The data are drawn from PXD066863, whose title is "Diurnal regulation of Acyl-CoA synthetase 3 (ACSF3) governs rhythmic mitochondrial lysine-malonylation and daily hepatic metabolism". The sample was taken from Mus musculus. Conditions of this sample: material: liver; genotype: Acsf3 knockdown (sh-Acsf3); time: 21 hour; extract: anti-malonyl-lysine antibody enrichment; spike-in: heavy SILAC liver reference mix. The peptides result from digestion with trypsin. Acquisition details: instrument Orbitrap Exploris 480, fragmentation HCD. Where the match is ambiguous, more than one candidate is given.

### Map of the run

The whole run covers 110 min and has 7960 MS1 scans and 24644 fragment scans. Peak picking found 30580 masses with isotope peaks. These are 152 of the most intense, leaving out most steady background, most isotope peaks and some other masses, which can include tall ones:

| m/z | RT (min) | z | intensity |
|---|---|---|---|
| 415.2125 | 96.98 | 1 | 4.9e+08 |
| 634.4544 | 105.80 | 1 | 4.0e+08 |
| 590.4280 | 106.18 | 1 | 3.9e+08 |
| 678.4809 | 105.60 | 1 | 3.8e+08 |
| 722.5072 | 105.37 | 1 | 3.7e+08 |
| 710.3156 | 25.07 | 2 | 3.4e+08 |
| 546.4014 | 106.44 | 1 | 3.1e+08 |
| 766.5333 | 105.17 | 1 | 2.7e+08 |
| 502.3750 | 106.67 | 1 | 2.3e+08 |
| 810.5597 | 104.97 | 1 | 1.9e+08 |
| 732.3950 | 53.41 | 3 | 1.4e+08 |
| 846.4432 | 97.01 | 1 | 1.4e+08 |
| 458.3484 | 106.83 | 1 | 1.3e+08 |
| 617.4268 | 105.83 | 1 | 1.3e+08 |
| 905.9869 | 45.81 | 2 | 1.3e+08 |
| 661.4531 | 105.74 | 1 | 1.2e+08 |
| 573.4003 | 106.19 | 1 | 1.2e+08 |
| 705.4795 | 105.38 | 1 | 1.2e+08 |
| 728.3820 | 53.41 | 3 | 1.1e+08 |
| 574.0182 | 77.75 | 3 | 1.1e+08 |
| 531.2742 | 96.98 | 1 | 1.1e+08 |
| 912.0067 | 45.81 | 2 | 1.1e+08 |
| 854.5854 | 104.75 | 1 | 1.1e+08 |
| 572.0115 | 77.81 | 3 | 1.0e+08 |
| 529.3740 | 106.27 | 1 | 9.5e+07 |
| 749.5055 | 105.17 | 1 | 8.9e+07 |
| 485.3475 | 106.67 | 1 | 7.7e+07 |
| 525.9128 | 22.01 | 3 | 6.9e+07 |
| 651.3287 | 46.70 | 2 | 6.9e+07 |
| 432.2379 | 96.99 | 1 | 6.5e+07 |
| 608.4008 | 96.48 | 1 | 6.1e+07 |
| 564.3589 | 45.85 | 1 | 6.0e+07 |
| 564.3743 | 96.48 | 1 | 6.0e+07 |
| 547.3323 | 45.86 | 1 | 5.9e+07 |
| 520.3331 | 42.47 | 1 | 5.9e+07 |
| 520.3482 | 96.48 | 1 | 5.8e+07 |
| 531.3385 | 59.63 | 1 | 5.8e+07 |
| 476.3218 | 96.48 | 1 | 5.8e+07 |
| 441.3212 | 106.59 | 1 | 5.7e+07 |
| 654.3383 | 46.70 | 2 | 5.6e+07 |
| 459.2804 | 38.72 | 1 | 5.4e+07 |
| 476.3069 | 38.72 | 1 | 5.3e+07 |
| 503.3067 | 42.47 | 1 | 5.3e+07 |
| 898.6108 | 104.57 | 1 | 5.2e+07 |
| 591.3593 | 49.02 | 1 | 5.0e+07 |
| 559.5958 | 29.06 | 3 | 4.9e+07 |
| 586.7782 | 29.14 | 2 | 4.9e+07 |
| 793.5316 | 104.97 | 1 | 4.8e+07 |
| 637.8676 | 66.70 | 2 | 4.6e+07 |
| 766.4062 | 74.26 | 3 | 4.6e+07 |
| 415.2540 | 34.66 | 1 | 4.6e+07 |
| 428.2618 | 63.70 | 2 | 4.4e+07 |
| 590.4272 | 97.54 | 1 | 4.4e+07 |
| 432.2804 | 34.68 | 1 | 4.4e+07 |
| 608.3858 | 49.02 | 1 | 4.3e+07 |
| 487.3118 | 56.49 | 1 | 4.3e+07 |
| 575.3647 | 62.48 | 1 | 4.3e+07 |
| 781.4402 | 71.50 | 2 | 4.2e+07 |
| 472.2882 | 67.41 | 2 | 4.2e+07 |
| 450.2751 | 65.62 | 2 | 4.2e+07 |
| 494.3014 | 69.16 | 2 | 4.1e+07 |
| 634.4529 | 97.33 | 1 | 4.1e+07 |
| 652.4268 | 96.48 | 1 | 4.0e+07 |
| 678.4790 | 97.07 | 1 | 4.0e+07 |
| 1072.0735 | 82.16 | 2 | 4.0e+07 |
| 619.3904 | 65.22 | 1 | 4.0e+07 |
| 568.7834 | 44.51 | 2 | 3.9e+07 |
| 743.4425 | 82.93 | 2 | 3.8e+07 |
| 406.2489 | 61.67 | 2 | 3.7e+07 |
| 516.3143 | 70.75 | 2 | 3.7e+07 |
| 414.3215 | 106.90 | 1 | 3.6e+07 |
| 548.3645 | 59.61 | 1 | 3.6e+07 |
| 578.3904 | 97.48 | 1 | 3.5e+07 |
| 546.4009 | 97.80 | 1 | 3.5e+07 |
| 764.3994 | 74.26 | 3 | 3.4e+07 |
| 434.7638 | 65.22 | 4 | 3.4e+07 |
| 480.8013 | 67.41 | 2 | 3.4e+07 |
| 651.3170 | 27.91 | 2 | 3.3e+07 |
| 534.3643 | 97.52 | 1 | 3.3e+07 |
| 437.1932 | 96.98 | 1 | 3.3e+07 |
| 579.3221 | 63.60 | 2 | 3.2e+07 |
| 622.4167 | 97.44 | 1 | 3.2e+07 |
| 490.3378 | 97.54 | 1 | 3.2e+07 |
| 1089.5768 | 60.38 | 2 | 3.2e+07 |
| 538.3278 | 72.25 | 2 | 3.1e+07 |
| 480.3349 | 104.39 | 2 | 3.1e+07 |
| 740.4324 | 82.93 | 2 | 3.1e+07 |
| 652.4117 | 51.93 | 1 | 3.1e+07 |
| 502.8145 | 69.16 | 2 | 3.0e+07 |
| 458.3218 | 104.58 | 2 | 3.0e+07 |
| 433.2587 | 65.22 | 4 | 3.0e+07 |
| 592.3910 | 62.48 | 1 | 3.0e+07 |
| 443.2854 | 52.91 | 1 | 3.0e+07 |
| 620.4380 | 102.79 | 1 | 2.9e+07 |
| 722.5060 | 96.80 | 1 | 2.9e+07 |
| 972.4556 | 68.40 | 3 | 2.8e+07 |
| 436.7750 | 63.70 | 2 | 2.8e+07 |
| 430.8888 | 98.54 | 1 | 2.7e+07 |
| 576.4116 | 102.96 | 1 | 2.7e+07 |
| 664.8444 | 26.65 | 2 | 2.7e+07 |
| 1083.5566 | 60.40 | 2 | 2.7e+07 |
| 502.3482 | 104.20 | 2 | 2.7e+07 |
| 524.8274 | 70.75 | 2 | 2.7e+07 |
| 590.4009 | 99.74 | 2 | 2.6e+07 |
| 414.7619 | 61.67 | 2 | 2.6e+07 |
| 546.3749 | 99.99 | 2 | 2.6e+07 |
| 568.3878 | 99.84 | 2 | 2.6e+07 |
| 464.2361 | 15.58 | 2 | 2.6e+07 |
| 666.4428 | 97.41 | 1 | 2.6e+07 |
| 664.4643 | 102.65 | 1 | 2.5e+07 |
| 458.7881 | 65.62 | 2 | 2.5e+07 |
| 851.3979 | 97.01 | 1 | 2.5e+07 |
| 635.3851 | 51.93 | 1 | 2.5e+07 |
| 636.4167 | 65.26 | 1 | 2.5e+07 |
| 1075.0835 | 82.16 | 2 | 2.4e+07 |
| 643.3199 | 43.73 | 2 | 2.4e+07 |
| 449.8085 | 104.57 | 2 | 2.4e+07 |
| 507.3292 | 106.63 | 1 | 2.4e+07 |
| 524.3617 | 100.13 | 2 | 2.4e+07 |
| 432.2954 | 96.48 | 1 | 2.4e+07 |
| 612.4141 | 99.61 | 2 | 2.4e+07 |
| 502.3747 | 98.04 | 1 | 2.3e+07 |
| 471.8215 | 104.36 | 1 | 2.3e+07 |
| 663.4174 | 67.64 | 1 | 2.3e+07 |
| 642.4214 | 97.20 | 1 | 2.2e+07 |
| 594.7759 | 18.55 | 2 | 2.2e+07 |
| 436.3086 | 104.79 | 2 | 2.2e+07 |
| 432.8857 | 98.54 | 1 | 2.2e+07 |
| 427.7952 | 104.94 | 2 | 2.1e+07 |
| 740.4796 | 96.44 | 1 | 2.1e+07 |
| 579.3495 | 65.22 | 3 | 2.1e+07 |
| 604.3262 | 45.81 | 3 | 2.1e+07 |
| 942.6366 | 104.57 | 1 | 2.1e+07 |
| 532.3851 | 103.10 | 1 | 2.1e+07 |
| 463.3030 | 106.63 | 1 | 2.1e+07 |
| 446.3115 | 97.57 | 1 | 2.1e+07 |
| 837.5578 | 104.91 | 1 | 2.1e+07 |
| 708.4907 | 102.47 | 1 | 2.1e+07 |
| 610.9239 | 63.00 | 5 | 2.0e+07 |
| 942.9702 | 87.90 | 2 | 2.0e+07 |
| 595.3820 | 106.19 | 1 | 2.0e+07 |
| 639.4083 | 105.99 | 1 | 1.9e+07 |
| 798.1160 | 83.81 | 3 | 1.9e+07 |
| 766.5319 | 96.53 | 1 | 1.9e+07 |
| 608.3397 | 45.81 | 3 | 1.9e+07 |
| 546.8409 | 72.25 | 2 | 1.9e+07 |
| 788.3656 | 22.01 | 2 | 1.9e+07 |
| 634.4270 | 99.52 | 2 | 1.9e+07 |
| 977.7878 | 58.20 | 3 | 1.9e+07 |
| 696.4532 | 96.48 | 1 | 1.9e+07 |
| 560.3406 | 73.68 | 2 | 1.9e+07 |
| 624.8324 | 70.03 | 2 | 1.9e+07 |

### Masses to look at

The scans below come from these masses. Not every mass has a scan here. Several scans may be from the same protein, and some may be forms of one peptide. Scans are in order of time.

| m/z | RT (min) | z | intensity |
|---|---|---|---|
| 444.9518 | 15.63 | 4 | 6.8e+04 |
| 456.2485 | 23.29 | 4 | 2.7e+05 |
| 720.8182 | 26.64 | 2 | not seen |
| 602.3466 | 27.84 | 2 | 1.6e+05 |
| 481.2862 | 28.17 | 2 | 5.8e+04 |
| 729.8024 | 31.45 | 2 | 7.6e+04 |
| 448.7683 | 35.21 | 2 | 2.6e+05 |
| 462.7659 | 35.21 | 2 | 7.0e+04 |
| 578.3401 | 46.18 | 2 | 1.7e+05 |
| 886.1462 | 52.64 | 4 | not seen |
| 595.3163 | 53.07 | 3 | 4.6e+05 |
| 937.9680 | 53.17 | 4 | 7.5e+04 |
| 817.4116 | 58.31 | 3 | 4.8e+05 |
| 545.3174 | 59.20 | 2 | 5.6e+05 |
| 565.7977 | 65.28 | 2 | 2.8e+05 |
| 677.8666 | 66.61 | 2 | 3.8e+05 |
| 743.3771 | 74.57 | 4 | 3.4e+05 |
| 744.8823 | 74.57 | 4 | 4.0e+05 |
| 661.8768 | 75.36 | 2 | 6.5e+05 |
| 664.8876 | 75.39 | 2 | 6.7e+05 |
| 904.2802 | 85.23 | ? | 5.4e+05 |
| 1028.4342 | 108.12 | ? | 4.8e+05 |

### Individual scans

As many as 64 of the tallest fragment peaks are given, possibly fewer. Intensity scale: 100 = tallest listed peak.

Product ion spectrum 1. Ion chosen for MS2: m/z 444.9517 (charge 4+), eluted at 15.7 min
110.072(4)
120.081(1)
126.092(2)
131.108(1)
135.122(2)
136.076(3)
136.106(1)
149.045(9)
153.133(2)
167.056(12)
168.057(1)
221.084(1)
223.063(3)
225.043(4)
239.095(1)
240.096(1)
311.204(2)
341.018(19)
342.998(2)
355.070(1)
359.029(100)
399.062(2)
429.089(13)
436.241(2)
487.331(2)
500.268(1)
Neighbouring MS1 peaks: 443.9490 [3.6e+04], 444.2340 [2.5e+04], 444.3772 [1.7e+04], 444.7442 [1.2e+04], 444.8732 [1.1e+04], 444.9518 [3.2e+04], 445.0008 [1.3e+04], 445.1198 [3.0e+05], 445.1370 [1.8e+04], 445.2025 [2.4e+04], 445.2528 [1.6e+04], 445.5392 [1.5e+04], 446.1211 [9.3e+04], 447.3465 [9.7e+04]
Peptide matches: no peptide assigned

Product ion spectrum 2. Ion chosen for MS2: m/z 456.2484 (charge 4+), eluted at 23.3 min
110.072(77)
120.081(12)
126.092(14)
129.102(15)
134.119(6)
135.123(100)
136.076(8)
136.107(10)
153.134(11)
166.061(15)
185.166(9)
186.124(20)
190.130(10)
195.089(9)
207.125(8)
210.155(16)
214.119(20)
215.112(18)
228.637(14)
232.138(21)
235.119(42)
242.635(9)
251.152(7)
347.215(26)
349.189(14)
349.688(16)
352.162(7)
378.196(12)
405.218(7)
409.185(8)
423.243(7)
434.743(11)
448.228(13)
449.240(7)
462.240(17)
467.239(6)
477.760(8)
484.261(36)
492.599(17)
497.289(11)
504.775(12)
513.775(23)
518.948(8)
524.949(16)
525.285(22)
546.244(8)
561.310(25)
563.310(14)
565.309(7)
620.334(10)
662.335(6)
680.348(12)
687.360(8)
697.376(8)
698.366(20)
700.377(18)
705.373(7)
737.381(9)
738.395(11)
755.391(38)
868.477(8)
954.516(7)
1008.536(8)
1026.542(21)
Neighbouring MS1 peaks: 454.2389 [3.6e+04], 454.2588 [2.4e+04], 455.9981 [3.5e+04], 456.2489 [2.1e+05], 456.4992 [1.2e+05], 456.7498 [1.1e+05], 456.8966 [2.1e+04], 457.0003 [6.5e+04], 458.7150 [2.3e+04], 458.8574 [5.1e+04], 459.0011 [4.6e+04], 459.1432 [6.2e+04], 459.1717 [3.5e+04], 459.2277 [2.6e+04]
Peptide matches:
  DK[+6.0201]PHVNVGTIGHVDHGK[+6.0201] - secure, 99%
Source protein: Elongation factor Tu, mitochondrial (Tufm, Q8BFR5)
Interpreted peaks: 135.123 [y1-H2O], 110.072 [immonium H], 235.119 [internal PH], 755.391 [y7], 484.261 [b4], 347.215 [y3], 561.310 [y5], 513.775 [y10++], 525.285 [y15+++ isotope], 232.138 [b2-H2O], 1026.542 [y10], 214.119 [internal VN], 186.124 [internal VN-CO], 698.366 [y6], 492.599 [b14+++], 462.240 [y4], 210.155 [y2], 349.688 [y6++], 524.949 [y15+++], 563.310 [y11++], 349.189 [b6++], 448.228 [internal PHVN], 680.348 [b6-NH3], 504.775 [y10-H2O++], 378.196 [y7++], 738.395 [b14++], 153.134 [y1], 434.743 [y8++], 136.107 [y1-NH3], 620.334 [y12++], 242.635 [b4++], 737.381 [y7-H2O], 195.089 [internal GH], 477.760 [b9++], 207.125 [internal PH-CO], 1008.536 [y10-H2O], 697.376 [b6], 868.477 [y8], 409.185 [internal GHVD], 352.162 [internal HVD], 954.516 [b9], 467.239 [b4-NH3]

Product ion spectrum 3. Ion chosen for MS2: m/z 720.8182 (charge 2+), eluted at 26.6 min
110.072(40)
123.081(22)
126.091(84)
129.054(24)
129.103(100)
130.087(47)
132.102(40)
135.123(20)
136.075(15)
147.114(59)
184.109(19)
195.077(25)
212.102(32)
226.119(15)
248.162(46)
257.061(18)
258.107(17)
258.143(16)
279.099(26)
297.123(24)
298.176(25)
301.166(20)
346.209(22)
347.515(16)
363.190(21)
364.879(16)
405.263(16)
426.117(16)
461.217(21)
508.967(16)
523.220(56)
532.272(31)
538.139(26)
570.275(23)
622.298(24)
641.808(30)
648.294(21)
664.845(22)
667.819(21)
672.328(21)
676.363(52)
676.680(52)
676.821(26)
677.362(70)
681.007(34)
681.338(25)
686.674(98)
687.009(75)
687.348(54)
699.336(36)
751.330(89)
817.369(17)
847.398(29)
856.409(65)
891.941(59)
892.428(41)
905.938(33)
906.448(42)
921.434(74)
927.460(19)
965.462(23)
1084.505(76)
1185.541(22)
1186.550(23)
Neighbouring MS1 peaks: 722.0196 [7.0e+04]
Peptide matches:
  NPTYK[+86.0004]EVC[+57.0215]SEK - secure, 99%
Source protein: Mitochondrial peptide methionine sulfoxide reductase (Msra, Q9D6Y7)
Interpreted peaks: 129.103 [y1-H2O], 751.330 [y6], 147.114 [y1], 523.220 [y4], 130.087 [y1-NH3], 212.102 [b2], 195.077 [b2-NH3], 622.298 [y5], 363.190 [y3], 184.109 [a2], 258.143 [y2-H2O], 136.075 [immonium Y]

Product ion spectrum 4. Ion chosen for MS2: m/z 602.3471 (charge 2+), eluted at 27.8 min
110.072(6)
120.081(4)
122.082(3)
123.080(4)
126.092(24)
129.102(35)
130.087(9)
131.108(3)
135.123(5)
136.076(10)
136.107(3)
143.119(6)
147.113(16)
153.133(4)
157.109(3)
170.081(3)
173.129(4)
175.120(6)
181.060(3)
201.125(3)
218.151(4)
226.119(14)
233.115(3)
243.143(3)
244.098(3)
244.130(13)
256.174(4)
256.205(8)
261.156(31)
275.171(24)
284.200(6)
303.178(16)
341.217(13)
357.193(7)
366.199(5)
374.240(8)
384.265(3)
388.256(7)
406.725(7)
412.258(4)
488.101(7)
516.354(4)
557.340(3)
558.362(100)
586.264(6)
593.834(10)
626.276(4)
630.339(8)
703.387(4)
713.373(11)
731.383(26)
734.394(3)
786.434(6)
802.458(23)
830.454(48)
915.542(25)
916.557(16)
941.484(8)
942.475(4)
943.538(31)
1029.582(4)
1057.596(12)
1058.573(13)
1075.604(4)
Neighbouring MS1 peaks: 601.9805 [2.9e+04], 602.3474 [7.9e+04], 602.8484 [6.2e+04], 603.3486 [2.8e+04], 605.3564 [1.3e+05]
Peptide matches:
  RVPGGYTVINK - secure, 99%
Source protein: Homogentisate 1,2-dioxygenase (Hgd, O09173)
Interpreted peaks: 830.454 [b8], 129.102 [y1-H2O], 261.156 [y2], 943.538 [b9], 731.383 [b7], 915.542 [a9], 802.458 [a8], 147.113 [y1], 244.130 [y2-NH3], 713.373 [b7-H2O], 136.076 [immonium Y], 593.834 [p-NH3++], 130.087 [y1-NH3], 630.339 [b6], 374.240 [y3], 406.725 [b8-H2O++], 357.193 [b7-H2O++], 366.199 [b7++], 703.387 [a7], 256.174 [b2], 1029.582 [y10-H2O], 243.143 [y2-H2O]

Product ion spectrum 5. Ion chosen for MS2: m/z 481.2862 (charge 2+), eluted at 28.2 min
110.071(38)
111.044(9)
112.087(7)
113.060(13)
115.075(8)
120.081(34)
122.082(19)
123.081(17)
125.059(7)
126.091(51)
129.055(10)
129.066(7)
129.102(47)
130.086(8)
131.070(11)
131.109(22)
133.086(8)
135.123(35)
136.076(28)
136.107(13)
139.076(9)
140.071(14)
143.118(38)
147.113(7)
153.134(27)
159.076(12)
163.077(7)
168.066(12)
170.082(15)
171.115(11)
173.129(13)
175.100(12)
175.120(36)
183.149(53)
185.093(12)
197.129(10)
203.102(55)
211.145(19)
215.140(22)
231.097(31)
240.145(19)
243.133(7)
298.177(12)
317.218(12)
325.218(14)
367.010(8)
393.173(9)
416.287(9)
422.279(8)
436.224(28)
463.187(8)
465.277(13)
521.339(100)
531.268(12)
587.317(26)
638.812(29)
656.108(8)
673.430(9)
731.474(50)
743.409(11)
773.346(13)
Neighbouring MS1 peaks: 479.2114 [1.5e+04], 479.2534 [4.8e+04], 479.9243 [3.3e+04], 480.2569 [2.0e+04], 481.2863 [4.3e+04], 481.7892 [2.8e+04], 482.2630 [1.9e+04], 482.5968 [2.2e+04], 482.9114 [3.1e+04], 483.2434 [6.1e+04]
Peptide matches:
  TEPIPVTAK[+6.0201] - probable, 95%
Source protein: Mitochondrial peptide methionine sulfoxide reductase (Msra, Q9D6Y7)
Interpreted peaks: 521.339 [y5], 203.102 [a2], 731.474 [y7], 135.123 [y1-H2O], 231.097 [b2], 153.134 [y1], 325.218 [y3], 136.107 [y1-NH3], 298.177 [internal PVT]

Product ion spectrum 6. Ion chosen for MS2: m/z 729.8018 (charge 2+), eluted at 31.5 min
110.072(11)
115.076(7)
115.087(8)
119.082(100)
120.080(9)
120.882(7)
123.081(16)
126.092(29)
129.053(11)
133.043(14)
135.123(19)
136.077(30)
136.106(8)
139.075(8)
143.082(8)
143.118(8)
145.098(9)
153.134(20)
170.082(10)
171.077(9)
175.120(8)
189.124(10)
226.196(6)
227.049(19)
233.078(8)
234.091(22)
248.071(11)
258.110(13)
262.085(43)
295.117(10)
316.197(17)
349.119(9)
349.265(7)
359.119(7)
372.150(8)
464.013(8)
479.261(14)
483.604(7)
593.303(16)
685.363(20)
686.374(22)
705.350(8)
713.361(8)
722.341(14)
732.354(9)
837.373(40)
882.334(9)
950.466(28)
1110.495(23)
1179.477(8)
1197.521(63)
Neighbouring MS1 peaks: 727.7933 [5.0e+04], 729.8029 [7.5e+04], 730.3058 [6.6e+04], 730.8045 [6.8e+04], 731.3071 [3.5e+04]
Peptide matches:
  TC[+57.0215]SC[+57.0215]LDENYYK[+6.0201] - secure, 99%
Source protein: Homogentisate 1,2-dioxygenase (Hgd, O09173)
Interpreted peaks: 1197.521 [y9], 262.085 [b2], 837.373 [y6], 136.077 [immonium Y], 950.466 [y7], 1110.495 [y8], 234.091 [a2], 153.134 [y1], 135.123 [y1-H2O], 316.197 [y2], 593.303 [y4], 133.043 [immonium C(cam)], 479.261 [y3], 722.341 [y5], 248.071 [internal C[+57.0215]S], 349.119 [b3], 136.106 [y1-NH3], 359.119 [internal DEN]

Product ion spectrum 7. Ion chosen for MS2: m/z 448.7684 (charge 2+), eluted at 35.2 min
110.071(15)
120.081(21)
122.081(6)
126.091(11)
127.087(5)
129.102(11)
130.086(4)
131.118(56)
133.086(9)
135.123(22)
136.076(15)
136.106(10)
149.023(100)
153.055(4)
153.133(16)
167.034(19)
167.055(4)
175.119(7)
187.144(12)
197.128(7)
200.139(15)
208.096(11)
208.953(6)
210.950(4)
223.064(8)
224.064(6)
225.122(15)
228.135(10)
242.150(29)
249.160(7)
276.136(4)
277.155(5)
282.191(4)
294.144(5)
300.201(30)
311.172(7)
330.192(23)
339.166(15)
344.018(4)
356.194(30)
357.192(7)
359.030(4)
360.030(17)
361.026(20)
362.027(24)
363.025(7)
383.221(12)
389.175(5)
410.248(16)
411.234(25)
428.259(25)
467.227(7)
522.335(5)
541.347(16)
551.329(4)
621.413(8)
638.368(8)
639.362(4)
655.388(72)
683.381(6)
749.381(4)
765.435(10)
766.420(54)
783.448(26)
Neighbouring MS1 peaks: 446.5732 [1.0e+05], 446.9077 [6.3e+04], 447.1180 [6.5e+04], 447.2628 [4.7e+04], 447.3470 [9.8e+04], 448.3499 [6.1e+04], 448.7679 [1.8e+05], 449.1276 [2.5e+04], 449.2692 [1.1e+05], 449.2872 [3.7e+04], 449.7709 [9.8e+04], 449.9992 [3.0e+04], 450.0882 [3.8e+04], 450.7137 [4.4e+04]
Peptide matches:
  LQNIQFK[+6.0201] - secure, 99%
Source protein: Short-chain specific acyl-CoA dehydrogenase, mitochondrial (Acads, Q07417)
Interpreted peaks: 655.388 [y5], 766.420 [y6-NH3], 356.194 [b3], 300.201 [y2], 242.150 [b2], 783.448 [y6], 428.259 [y3], 411.234 [y3-NH3], 135.123 [y1-H2O], 120.081 [immonium F], 410.248 [y3-H2O], 153.133 [y1], 541.347 [y4], 225.122 [b2-NH3], 339.166 [b3-NH3], 200.139 [internal NI-CO], 228.135 [internal NI], 136.106 [y1-NH3], 276.136 [internal QF], 282.191 [y2-H2O]

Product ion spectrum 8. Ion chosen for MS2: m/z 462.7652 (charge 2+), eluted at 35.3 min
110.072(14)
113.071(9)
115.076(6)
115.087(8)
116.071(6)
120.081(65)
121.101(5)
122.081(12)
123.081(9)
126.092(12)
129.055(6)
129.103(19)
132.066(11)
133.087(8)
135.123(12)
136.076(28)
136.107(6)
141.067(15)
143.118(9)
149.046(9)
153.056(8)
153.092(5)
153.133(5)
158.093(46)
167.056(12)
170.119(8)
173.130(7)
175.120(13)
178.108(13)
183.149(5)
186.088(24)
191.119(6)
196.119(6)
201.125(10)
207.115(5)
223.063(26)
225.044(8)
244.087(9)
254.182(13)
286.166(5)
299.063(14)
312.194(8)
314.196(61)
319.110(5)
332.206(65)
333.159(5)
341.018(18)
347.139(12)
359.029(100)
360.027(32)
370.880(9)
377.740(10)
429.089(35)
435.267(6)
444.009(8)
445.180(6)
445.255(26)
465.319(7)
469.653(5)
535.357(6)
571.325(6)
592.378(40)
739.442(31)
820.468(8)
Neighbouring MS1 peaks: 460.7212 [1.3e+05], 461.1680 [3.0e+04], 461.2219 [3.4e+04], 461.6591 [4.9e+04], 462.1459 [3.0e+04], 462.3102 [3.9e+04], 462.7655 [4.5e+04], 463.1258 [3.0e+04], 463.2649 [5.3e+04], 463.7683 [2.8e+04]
Peptide matches:
  NAFGAPLTK[+6.0201] - secure, 99%
Source protein: Short-chain specific acyl-CoA dehydrogenase, mitochondrial (Acads, Q07417)
Interpreted peaks: 120.081 [immonium F], 158.093 [a2], 592.378 [y6], 739.442 [y7], 186.088 [b2], 254.182 [y2], 135.123 [y1-H2O], 312.194 [internal PLT], 136.107 [y1-NH3], 535.357 [y5], 153.133 [y1], 333.159 [b3]

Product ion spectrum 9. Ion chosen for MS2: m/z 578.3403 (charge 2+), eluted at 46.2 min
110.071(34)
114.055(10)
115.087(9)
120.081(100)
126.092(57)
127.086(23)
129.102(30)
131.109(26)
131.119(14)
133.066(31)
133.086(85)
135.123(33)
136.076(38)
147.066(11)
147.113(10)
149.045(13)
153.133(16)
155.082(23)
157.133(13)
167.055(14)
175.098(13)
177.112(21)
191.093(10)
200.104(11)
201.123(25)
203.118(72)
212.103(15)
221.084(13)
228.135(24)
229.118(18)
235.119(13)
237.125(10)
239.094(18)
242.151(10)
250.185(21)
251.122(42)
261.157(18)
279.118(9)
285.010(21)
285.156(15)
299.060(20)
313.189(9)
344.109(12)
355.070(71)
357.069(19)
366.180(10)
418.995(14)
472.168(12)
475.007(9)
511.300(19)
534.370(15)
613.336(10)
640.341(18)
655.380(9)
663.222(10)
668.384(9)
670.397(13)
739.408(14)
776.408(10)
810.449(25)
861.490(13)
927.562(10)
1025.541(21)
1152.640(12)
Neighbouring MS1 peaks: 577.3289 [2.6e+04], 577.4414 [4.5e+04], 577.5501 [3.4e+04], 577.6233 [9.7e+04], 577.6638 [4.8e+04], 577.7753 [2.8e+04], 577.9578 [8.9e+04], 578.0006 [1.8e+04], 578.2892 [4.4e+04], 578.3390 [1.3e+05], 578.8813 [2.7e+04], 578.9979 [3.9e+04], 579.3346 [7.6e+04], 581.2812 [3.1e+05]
Peptide matches: no confident match

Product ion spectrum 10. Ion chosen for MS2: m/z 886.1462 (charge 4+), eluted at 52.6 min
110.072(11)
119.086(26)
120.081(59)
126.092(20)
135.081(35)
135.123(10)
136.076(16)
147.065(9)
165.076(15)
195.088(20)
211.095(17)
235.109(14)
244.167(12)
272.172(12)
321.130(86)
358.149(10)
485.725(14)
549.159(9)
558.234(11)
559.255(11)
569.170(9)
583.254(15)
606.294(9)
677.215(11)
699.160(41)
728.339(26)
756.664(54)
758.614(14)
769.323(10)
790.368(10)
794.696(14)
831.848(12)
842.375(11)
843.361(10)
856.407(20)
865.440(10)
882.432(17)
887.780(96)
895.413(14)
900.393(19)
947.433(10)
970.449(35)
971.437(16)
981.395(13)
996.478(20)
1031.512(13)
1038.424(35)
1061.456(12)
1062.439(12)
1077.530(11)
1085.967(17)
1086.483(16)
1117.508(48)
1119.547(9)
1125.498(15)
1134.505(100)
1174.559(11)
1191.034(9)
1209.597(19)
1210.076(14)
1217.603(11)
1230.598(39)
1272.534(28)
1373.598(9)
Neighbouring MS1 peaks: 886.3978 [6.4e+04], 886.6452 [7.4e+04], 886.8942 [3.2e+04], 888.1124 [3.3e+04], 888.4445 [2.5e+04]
Peptide matches:
  GHYEAK[+86.0004]QGGFLPGGGSLHSAMTPHGPDADC[+57.0215]FEK - probable, 90%
Source protein: Homogentisate 1,2-dioxygenase (Hgd, O09173)
Interpreted peaks: 1134.505 [y22++], 120.081 [immonium F], 756.664 [y22+++], 1038.424 [y9], 1272.534 [y11], 195.088 [b2], 900.393 [b7], 1085.967 [y21++], 136.076 [immonium Y], 1125.498 [y22-H2O++], 583.254 [y4], 981.395 [y8], 831.848 [y15++], 110.072 [immonium H], 558.234 [b5], 769.323 [y6], 358.149 [b3], 1191.034 [y23++], 1373.598 [y12]

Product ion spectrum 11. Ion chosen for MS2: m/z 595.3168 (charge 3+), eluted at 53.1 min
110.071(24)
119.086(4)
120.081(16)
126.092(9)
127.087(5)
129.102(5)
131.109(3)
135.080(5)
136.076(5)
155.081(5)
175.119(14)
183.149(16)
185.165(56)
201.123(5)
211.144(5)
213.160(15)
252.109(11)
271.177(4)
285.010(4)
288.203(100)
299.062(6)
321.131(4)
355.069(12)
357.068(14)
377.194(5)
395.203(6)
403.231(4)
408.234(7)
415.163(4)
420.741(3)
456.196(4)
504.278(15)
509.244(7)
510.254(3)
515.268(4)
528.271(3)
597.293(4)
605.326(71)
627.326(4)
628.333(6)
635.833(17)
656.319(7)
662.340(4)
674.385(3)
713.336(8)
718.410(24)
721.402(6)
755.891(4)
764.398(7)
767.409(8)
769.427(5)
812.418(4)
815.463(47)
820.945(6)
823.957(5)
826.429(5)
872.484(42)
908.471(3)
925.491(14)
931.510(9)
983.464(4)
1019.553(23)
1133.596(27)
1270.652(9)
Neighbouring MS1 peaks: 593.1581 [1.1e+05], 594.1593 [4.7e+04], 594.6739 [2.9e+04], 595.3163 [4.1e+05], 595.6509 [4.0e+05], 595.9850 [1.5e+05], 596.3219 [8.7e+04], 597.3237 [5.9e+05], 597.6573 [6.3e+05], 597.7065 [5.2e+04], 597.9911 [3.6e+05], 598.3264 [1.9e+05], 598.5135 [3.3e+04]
Peptide matches:
  VLSK[+86.0004]HNFGPITTDIR - secure, 99%
Source protein: Mitochondrial peptide methionine sulfoxide reductase (Msra, Q9D6Y7)
Interpreted peaks: 288.203 [y2], 605.326 [y5], 185.165 [a2], 815.463 [y7], 872.484 [y8], 1133.596 [y10], 110.071 [immonium H], 718.410 [y6], 1019.553 [y9], 635.833 [y11++], 120.081 [immonium F], 183.149 [internal PI-CO], 504.278 [y4], 213.160 [b2], 175.119 [y1], 252.109 [internal HN], 1270.652 [y11], 408.234 [y7++], 211.144 [internal PI], 155.081 [internal GP], 127.087 [internal GP-CO], 201.123 [internal LS], 456.196 [internal HNFG], 403.231 [y3], 271.177 [y2-NH3], 528.271 [internal PITTD]

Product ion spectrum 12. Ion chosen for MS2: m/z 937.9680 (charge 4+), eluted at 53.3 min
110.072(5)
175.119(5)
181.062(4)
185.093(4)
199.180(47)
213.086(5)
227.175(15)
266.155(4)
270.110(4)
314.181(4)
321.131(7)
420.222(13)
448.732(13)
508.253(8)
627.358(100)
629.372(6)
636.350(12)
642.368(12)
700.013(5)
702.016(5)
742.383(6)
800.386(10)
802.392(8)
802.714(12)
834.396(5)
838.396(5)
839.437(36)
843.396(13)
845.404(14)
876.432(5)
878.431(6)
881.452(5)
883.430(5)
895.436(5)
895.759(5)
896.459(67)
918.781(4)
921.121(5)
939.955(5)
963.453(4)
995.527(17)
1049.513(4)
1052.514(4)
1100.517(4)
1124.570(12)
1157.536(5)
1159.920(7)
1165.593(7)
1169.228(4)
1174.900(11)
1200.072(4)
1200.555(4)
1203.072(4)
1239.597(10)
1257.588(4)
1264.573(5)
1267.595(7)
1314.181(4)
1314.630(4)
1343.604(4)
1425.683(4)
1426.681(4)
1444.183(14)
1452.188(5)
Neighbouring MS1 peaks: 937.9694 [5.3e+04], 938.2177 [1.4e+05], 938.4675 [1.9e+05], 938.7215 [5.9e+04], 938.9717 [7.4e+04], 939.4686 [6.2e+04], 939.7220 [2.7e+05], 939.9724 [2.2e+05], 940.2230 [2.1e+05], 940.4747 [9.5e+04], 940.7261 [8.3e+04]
Peptide matches:
  ILPSVSHKPFESIDQGHVTHNWDEVGPDPNQLR - probable, 90%
Source protein: Homogentisate 1,2-dioxygenase (Hgd, O09173)
Interpreted peaks: 627.358 [y5], 896.459 [y8], 199.180 [a2], 839.437 [y7], 995.527 [y9], 227.175 [b2], 1444.183 [y25++], 448.732 [y8++], 420.222 [y7++], 636.350 [internal PSVSHK], 1124.570 [y10], 1174.900 [y31+++], 1239.597 [y11], 508.253 [internal PSVSH], 742.383 [y6], 175.119 [y1], 1157.536 [y20++], 110.072 [immonium H], 213.086 [internal PD], 314.181 [y5++], 1257.588 [y22++], 1426.681 [y12 isotope], 270.110 [internal GPD], 185.093 [internal PS], 918.781 [b24+++], 1425.683 [y12]

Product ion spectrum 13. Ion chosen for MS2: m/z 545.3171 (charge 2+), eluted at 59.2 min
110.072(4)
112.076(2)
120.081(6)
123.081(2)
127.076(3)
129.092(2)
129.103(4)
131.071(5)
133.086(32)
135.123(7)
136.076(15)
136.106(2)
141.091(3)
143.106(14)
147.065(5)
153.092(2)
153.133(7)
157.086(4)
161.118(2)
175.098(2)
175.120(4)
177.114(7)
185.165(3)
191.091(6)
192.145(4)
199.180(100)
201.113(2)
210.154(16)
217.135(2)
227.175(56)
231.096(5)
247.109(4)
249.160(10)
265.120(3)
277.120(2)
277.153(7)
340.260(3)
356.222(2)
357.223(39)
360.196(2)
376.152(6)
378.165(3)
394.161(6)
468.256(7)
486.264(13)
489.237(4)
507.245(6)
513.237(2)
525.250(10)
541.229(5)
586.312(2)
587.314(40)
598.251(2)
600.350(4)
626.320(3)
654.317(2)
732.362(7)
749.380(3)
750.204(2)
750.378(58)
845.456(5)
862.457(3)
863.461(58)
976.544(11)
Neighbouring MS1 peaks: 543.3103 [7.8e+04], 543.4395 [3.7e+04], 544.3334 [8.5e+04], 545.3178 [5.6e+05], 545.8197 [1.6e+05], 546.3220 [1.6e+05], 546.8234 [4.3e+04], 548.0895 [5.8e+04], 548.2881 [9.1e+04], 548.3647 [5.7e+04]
Peptide matches:
  LLIYTEFGK[+6.0201] - secure, 99%
Source protein: Homogentisate 1,2-dioxygenase (Hgd, O09173)
Interpreted peaks: 199.180 [a2], 863.461 [y7], 750.378 [y6], 227.175 [b2], 587.314 [y5], 357.223 [y3], 210.154 [y2], 136.076 [immonium Y], 486.264 [y4], 976.544 [y8], 249.160 [internal IY-CO], 135.123 [y1-H2O], 732.362 [y6-H2O], 468.256 [y4-H2O], 153.133 [y1], 277.153 [internal IY], 394.161 [internal YTE], 507.245 [internal IYTE], 376.152 [internal YTE-H2O], 120.081 [immonium F], 845.456 [y7-H2O], 541.229 [internal YTEF], 231.096 [internal TE], 192.145 [y2-H2O], 247.109 [internal YT-H2O], 378.165 [internal TEF], 265.120 [internal YT], 340.260 [b3], 136.106 [y1-NH3], 277.120 [internal EF]

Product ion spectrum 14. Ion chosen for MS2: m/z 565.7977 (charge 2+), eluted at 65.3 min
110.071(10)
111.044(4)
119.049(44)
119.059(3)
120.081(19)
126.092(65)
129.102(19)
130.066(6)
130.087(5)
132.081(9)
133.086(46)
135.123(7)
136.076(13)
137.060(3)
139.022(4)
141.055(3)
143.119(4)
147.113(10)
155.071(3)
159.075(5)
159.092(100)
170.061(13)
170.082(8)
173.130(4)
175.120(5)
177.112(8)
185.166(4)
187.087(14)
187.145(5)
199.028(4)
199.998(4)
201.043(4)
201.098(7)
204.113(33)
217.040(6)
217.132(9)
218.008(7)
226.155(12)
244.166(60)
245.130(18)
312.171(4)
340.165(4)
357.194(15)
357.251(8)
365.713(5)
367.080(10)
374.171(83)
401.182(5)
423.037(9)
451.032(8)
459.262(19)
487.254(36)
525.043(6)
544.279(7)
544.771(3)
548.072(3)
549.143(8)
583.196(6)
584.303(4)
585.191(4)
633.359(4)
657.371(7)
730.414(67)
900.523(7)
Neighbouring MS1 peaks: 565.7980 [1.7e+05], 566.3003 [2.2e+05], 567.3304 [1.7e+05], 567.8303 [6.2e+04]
Peptide matches:
  WK[+86.0004]PFEIPK - secure, 99%
Source protein: Homogentisate 1,2-dioxygenase (Hgd, O09173)
Interpreted peaks: 159.092 [immonium W], 374.171 [internal PFE], 730.414 [y6], 244.166 [y2], 487.254 [internal PFEI], 129.102 [y1-H2O], 120.081 [immonium F], 357.194 [y6-NH3++], 226.155 [y2-H2O], 147.113 [y1], 357.251 [y3], 130.087 [y1-NH3], 365.713 [y6++], 401.182 [b2], 633.359 [y5]

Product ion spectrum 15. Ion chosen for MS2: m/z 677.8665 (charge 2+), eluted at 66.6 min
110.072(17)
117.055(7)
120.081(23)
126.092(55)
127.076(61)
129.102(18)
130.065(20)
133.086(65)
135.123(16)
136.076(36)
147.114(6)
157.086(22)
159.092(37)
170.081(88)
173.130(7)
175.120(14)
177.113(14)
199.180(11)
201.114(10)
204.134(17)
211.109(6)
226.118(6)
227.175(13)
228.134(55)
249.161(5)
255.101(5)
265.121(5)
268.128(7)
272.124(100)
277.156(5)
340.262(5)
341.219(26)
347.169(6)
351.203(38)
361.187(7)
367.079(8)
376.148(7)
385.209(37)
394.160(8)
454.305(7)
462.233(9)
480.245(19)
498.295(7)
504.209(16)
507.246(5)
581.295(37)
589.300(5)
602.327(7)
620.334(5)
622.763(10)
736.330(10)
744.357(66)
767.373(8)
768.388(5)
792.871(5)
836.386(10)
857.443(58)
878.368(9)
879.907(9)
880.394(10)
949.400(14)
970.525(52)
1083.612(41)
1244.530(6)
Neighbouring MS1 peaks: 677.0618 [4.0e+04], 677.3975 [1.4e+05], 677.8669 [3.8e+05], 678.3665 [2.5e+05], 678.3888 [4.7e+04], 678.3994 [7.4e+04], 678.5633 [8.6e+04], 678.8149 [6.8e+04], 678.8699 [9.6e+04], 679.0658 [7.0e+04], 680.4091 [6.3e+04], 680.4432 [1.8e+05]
Peptide matches:
  GK[+86.0004]LLIYTEFGK - secure, 99%
Source protein: Homogentisate 1,2-dioxygenase (Hgd, O09173)
Interpreted peaks: 272.124 [b2], 744.357 [y6], 857.443 [y7], 970.525 [y8], 1083.612 [y9], 351.203 [y3], 385.209 [b3], 581.295 [y5], 136.076 [immonium Y], 120.081 [immonium F], 480.245 [y4], 129.102 [y1-H2O], 204.134 [y2], 227.175 [internal LL], 199.180 [internal LL-CO], 462.233 [y4-H2O], 394.160 [internal YTE], 376.148 [internal YTE-H2O], 498.295 [b4], 147.114 [y1], 249.161 [internal IY-CO], 340.262 [internal LLI], 277.156 [internal IY], 507.246 [internal IYTE], 255.101 [b2-NH3], 265.121 [internal YT]

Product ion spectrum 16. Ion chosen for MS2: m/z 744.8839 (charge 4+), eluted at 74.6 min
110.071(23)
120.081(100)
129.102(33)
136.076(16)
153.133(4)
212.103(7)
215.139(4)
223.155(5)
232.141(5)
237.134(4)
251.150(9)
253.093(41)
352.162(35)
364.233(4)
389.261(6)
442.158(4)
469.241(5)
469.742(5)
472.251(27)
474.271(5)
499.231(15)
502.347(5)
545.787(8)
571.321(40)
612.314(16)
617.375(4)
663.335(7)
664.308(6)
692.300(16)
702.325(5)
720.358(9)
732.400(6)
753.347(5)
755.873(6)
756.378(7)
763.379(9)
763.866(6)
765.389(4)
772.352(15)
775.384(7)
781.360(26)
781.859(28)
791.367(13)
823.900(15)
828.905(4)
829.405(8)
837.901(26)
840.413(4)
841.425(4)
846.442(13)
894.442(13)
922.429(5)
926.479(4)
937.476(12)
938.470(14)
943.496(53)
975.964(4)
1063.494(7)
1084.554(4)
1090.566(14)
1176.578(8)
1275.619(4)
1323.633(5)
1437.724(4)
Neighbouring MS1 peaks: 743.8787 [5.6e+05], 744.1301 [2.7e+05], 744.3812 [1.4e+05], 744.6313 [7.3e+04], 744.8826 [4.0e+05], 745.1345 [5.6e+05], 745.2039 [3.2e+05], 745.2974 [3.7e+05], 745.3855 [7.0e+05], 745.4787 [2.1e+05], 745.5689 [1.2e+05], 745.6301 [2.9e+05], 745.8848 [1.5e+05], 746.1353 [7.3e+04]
Peptide matches:
  DHVFIYFTDHGATGILVFPNDDLHVK[+6.0201] - secure, 99%
Source protein: Legumain (Lgmn, O89017)
Interpreted peaks: 120.081 [immonium F], 943.496 [y8], 253.093 [b2], 352.162 [b3], 781.859 [b14++ isotope], 472.251 [y8++], 781.360 [b14++], 837.901 [b15++], 110.071 [immonium H], 612.314 [b5], 136.076 [immonium Y], 692.300 [internal PNDDLH], 499.231 [b4], 772.352 [b14-H2O++], 1090.566 [y9], 846.442 [y7], 894.442 [b16++], 251.150 [internal LH], 545.787 [y9++], 775.384 [b6], 212.103 [internal PN], 732.400 [y6], 389.261 [y3], 223.155 [internal LH-CO], 702.325 [b12++], 502.347 [y4], 926.479 [y8-NH3], 237.134 [internal HV], 153.133 [y1], 617.375 [y5], 442.158 [internal PNDD]

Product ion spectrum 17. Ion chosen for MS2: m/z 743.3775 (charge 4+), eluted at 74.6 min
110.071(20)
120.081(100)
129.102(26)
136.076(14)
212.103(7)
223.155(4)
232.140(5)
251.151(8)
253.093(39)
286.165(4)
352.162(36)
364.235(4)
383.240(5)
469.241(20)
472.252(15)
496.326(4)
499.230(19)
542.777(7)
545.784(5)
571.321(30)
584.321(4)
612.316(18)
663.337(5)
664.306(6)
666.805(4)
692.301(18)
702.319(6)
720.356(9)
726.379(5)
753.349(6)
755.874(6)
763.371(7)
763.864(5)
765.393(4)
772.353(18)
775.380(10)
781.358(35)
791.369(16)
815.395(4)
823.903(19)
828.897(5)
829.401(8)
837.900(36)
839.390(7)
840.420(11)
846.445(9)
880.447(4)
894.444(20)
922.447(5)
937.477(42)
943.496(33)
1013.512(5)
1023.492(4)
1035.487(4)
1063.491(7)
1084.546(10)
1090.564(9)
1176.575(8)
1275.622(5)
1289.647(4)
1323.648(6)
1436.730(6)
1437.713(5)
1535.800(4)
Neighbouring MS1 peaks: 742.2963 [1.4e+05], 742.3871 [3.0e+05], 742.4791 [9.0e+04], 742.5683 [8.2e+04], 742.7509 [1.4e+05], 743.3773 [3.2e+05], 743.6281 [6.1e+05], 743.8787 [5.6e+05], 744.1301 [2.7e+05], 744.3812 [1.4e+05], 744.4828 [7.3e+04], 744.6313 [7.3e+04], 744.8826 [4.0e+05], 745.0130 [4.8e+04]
Against scan 16, this peptide measures about 6.03 Da lighter. The peaks in common include that scan's b3, b4, b5, b6, b12++, b14++, b15++ and b16++. Moved by the same mass: scan 16's y3 to 383.240, y4 to 496.326, y6 to 726.379, y7 to 840.420, y8 to 937.477.
Peptide matches:
  DHVFIYFTDHGATGILVFPNDDLHVK - secure, 99%
Source protein: Legumain (Lgmn, O89017)
Interpreted peaks: 120.081 [immonium F], 937.477 [y8], 253.093 [b2], 837.900 [b15++], 352.162 [b3], 781.358 [b14++], 129.102 [y1-H2O], 110.071 [immonium H], 469.241 [y8++], 894.444 [b16++], 499.230 [b4], 612.316 [b5], 692.301 [internal PNDDLH], 772.353 [b14-H2O++], 136.076 [immonium Y], 840.420 [y7], 775.380 [b6], 1084.546 [y9], 251.151 [internal LH], 829.401 [b15-H2O++ isotope], 212.103 [internal PN], 542.777 [y9++], 702.319 [b12++], 922.447 [b7], 726.379 [y6], 828.897 [b15-H2O++], 383.240 [y3], 666.805 [b11++], 496.326 [y4], 1023.492 [b8], 584.321 [a5], 223.155 [internal LH-CO]

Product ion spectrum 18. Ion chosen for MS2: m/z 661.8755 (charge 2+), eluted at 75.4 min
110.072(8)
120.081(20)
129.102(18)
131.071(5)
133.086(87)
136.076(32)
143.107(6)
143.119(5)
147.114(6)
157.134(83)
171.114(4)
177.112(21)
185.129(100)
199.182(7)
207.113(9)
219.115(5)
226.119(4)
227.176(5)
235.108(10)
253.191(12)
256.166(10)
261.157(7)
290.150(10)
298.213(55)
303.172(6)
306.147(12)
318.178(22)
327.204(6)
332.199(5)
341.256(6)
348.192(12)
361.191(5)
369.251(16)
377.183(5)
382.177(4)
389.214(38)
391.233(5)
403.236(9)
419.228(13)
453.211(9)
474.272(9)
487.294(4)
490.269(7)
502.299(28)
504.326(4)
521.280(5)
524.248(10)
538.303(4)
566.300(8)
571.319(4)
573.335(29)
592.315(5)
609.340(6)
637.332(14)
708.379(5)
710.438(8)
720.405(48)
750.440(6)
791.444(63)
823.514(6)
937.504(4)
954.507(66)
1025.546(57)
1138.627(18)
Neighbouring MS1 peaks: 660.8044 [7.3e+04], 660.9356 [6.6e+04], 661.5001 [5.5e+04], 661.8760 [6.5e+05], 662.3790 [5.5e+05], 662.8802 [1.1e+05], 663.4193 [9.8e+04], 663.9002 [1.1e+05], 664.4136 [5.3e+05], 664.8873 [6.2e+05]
Peptide matches:
  ALLAYAFALAGNK - secure, 99%
Source protein: Pregnancy zone protein (Pzp, Q61838)
Interpreted peaks: 185.129 [b2], 157.134 [a2], 954.507 [y9], 791.444 [y8], 1025.546 [y10], 298.213 [b3], 720.405 [y7], 389.214 [y4], 136.076 [immonium Y], 573.335 [y6], 502.299 [y5], 318.178 [y3], 120.081 [immonium F], 1138.627 [y11], 129.102 [y1-H2O], 369.251 [b4], 419.228 [internal LAYA], 306.147 [internal AYA], 348.192 [internal LAY], 290.150 [internal AFA], 235.108 [internal AY], 256.166 [internal ALA], 453.211 [internal AYAF], 403.236 [internal AFAL], 207.113 [internal AY-CO], 261.157 [y2], 199.182 [internal LL-CO], 147.114 [y1], 341.256 [a4], 332.199 [internal FAL], 227.176 [internal LL], 219.115 [internal AF], 382.177 [internal YAF]

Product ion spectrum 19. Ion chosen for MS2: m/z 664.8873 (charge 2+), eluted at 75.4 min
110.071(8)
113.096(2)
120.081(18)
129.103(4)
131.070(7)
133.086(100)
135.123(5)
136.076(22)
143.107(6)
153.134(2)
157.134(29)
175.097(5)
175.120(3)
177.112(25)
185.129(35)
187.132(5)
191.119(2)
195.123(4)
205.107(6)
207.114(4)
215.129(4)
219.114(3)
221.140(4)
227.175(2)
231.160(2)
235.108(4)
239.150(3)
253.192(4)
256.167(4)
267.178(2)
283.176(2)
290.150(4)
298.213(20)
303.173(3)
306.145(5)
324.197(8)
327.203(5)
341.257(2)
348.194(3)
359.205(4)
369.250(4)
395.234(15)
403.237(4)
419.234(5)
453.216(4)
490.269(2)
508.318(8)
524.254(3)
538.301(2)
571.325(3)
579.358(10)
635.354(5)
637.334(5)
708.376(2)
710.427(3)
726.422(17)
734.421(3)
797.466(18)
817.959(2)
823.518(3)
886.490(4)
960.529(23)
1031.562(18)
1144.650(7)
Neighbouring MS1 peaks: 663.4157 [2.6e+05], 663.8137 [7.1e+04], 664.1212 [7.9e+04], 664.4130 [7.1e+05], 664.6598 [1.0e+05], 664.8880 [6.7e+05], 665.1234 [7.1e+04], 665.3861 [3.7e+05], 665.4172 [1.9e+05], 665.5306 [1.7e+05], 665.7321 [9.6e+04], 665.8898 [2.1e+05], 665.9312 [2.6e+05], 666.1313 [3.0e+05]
Compared with scan 18, the neutral mass is about 6.02 Da heavier. Recurring here: scan 18's b2, b3 and b4. Shifted by that mass: scan 18's y1 to 153.134, y2 to 267.178, y3 to 324.197, y4 to 395.234, y5 to 508.318.
Peptide matches:
  ALLAYAFALAGNK[+6.0201] - secure, 99%
Source protein: Pregnancy zone protein (Pzp, Q61838)
Interpreted peaks: 185.129 [b2], 157.134 [a2], 960.529 [y9], 136.076 [immonium Y], 298.213 [b3], 120.081 [immonium F], 797.466 [y8], 1031.562 [y10], 726.422 [y7], 395.234 [y4], 579.358 [y6], 324.197 [y3], 508.318 [y5], 1144.650 [y11], 135.123 [y1-H2O], 306.145 [internal AYA], 369.250 [b4], 235.108 [internal AY], 290.150 [internal AFA], 256.167 [internal ALA], 207.114 [internal AY-CO], 453.216 [internal AYAF], 403.237 [internal AFAL], 348.194 [internal LAY], 219.114 [internal AF], 267.178 [y2], 153.134 [y1], 191.119 [internal AF-CO], 227.175 [internal LL], 341.257 [a4]

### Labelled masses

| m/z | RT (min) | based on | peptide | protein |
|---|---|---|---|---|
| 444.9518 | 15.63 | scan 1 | not assigned | - |
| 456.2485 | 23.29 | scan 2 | DK[+6.0201]PHVNVGTIGHVDHGK[+6.0201] | Tufm |
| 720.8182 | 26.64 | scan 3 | NPTYK[+86.0004]EVC[+57.0215]SEK | Msra |
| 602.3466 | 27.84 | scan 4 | RVPGGYTVINK | Hgd |
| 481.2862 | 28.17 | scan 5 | TEPIPVTAK[+6.0201] | Msra |
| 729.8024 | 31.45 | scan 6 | TC[+57.0215]SC[+57.0215]LDENYYK[+6.0201] | Hgd |
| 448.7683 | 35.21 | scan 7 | LQNIQFK[+6.0201] | Acads |
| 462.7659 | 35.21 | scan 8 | NAFGAPLTK[+6.0201] | Acads |
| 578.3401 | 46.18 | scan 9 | not assigned | - |
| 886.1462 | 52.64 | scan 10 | GHYEAK[+86.0004]QGGFLPGGGSLHSAMTPHGPDADC[+57.0215]FEK | Hgd |
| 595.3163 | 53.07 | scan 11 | VLSK[+86.0004]HNFGPITTDIR | Msra |
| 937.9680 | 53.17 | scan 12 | ILPSVSHKPFESIDQGHVTHNWDEVGPDPNQLR | Hgd |
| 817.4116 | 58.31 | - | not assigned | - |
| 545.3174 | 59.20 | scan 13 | LLIYTEFGK[+6.0201] | Hgd |
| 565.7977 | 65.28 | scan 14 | WK[+86.0004]PFEIPK | Hgd |
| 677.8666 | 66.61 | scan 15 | GK[+86.0004]LLIYTEFGK | Hgd |
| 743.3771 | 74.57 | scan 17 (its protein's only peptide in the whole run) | DHVFIYFTDHGATGILVFPNDDLHVK | Lgmn (rests on one peptide) |
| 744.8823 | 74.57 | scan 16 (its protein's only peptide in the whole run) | DHVFIYFTDHGATGILVFPNDDLHVK[+6.0201] | Lgmn (rests on one peptide) |
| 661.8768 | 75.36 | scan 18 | ALLAYAFALAGNK | Pzp |
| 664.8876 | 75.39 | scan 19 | ALLAYAFALAGNK[+6.0201] | Pzp |
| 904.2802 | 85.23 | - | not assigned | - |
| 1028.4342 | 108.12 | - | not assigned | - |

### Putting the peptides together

- Scans 3, 5 and 11: 3 peptides of Mitochondrial peptide methionine sulfoxide reductase (Msra, Q9D6Y7). These scans cover residues 39-47, 100-110 and 180-194 of its 233 residues.
- Scans 4, 6, 10, 12, 13, 14 and 15: 7 peptides of Homogentisate 1,2-dioxygenase (Hgd, O09173). These scans cover residues 64-104, 161-171, 238-248, 348-380 and 415-425 of its 445 residues.
- Scans 7 and 8: 2 peptides of Short-chain specific acyl-CoA dehydrogenase, mitochondrial (Acads, Q07417). These scans cover residues 298-313 of its 412 residues.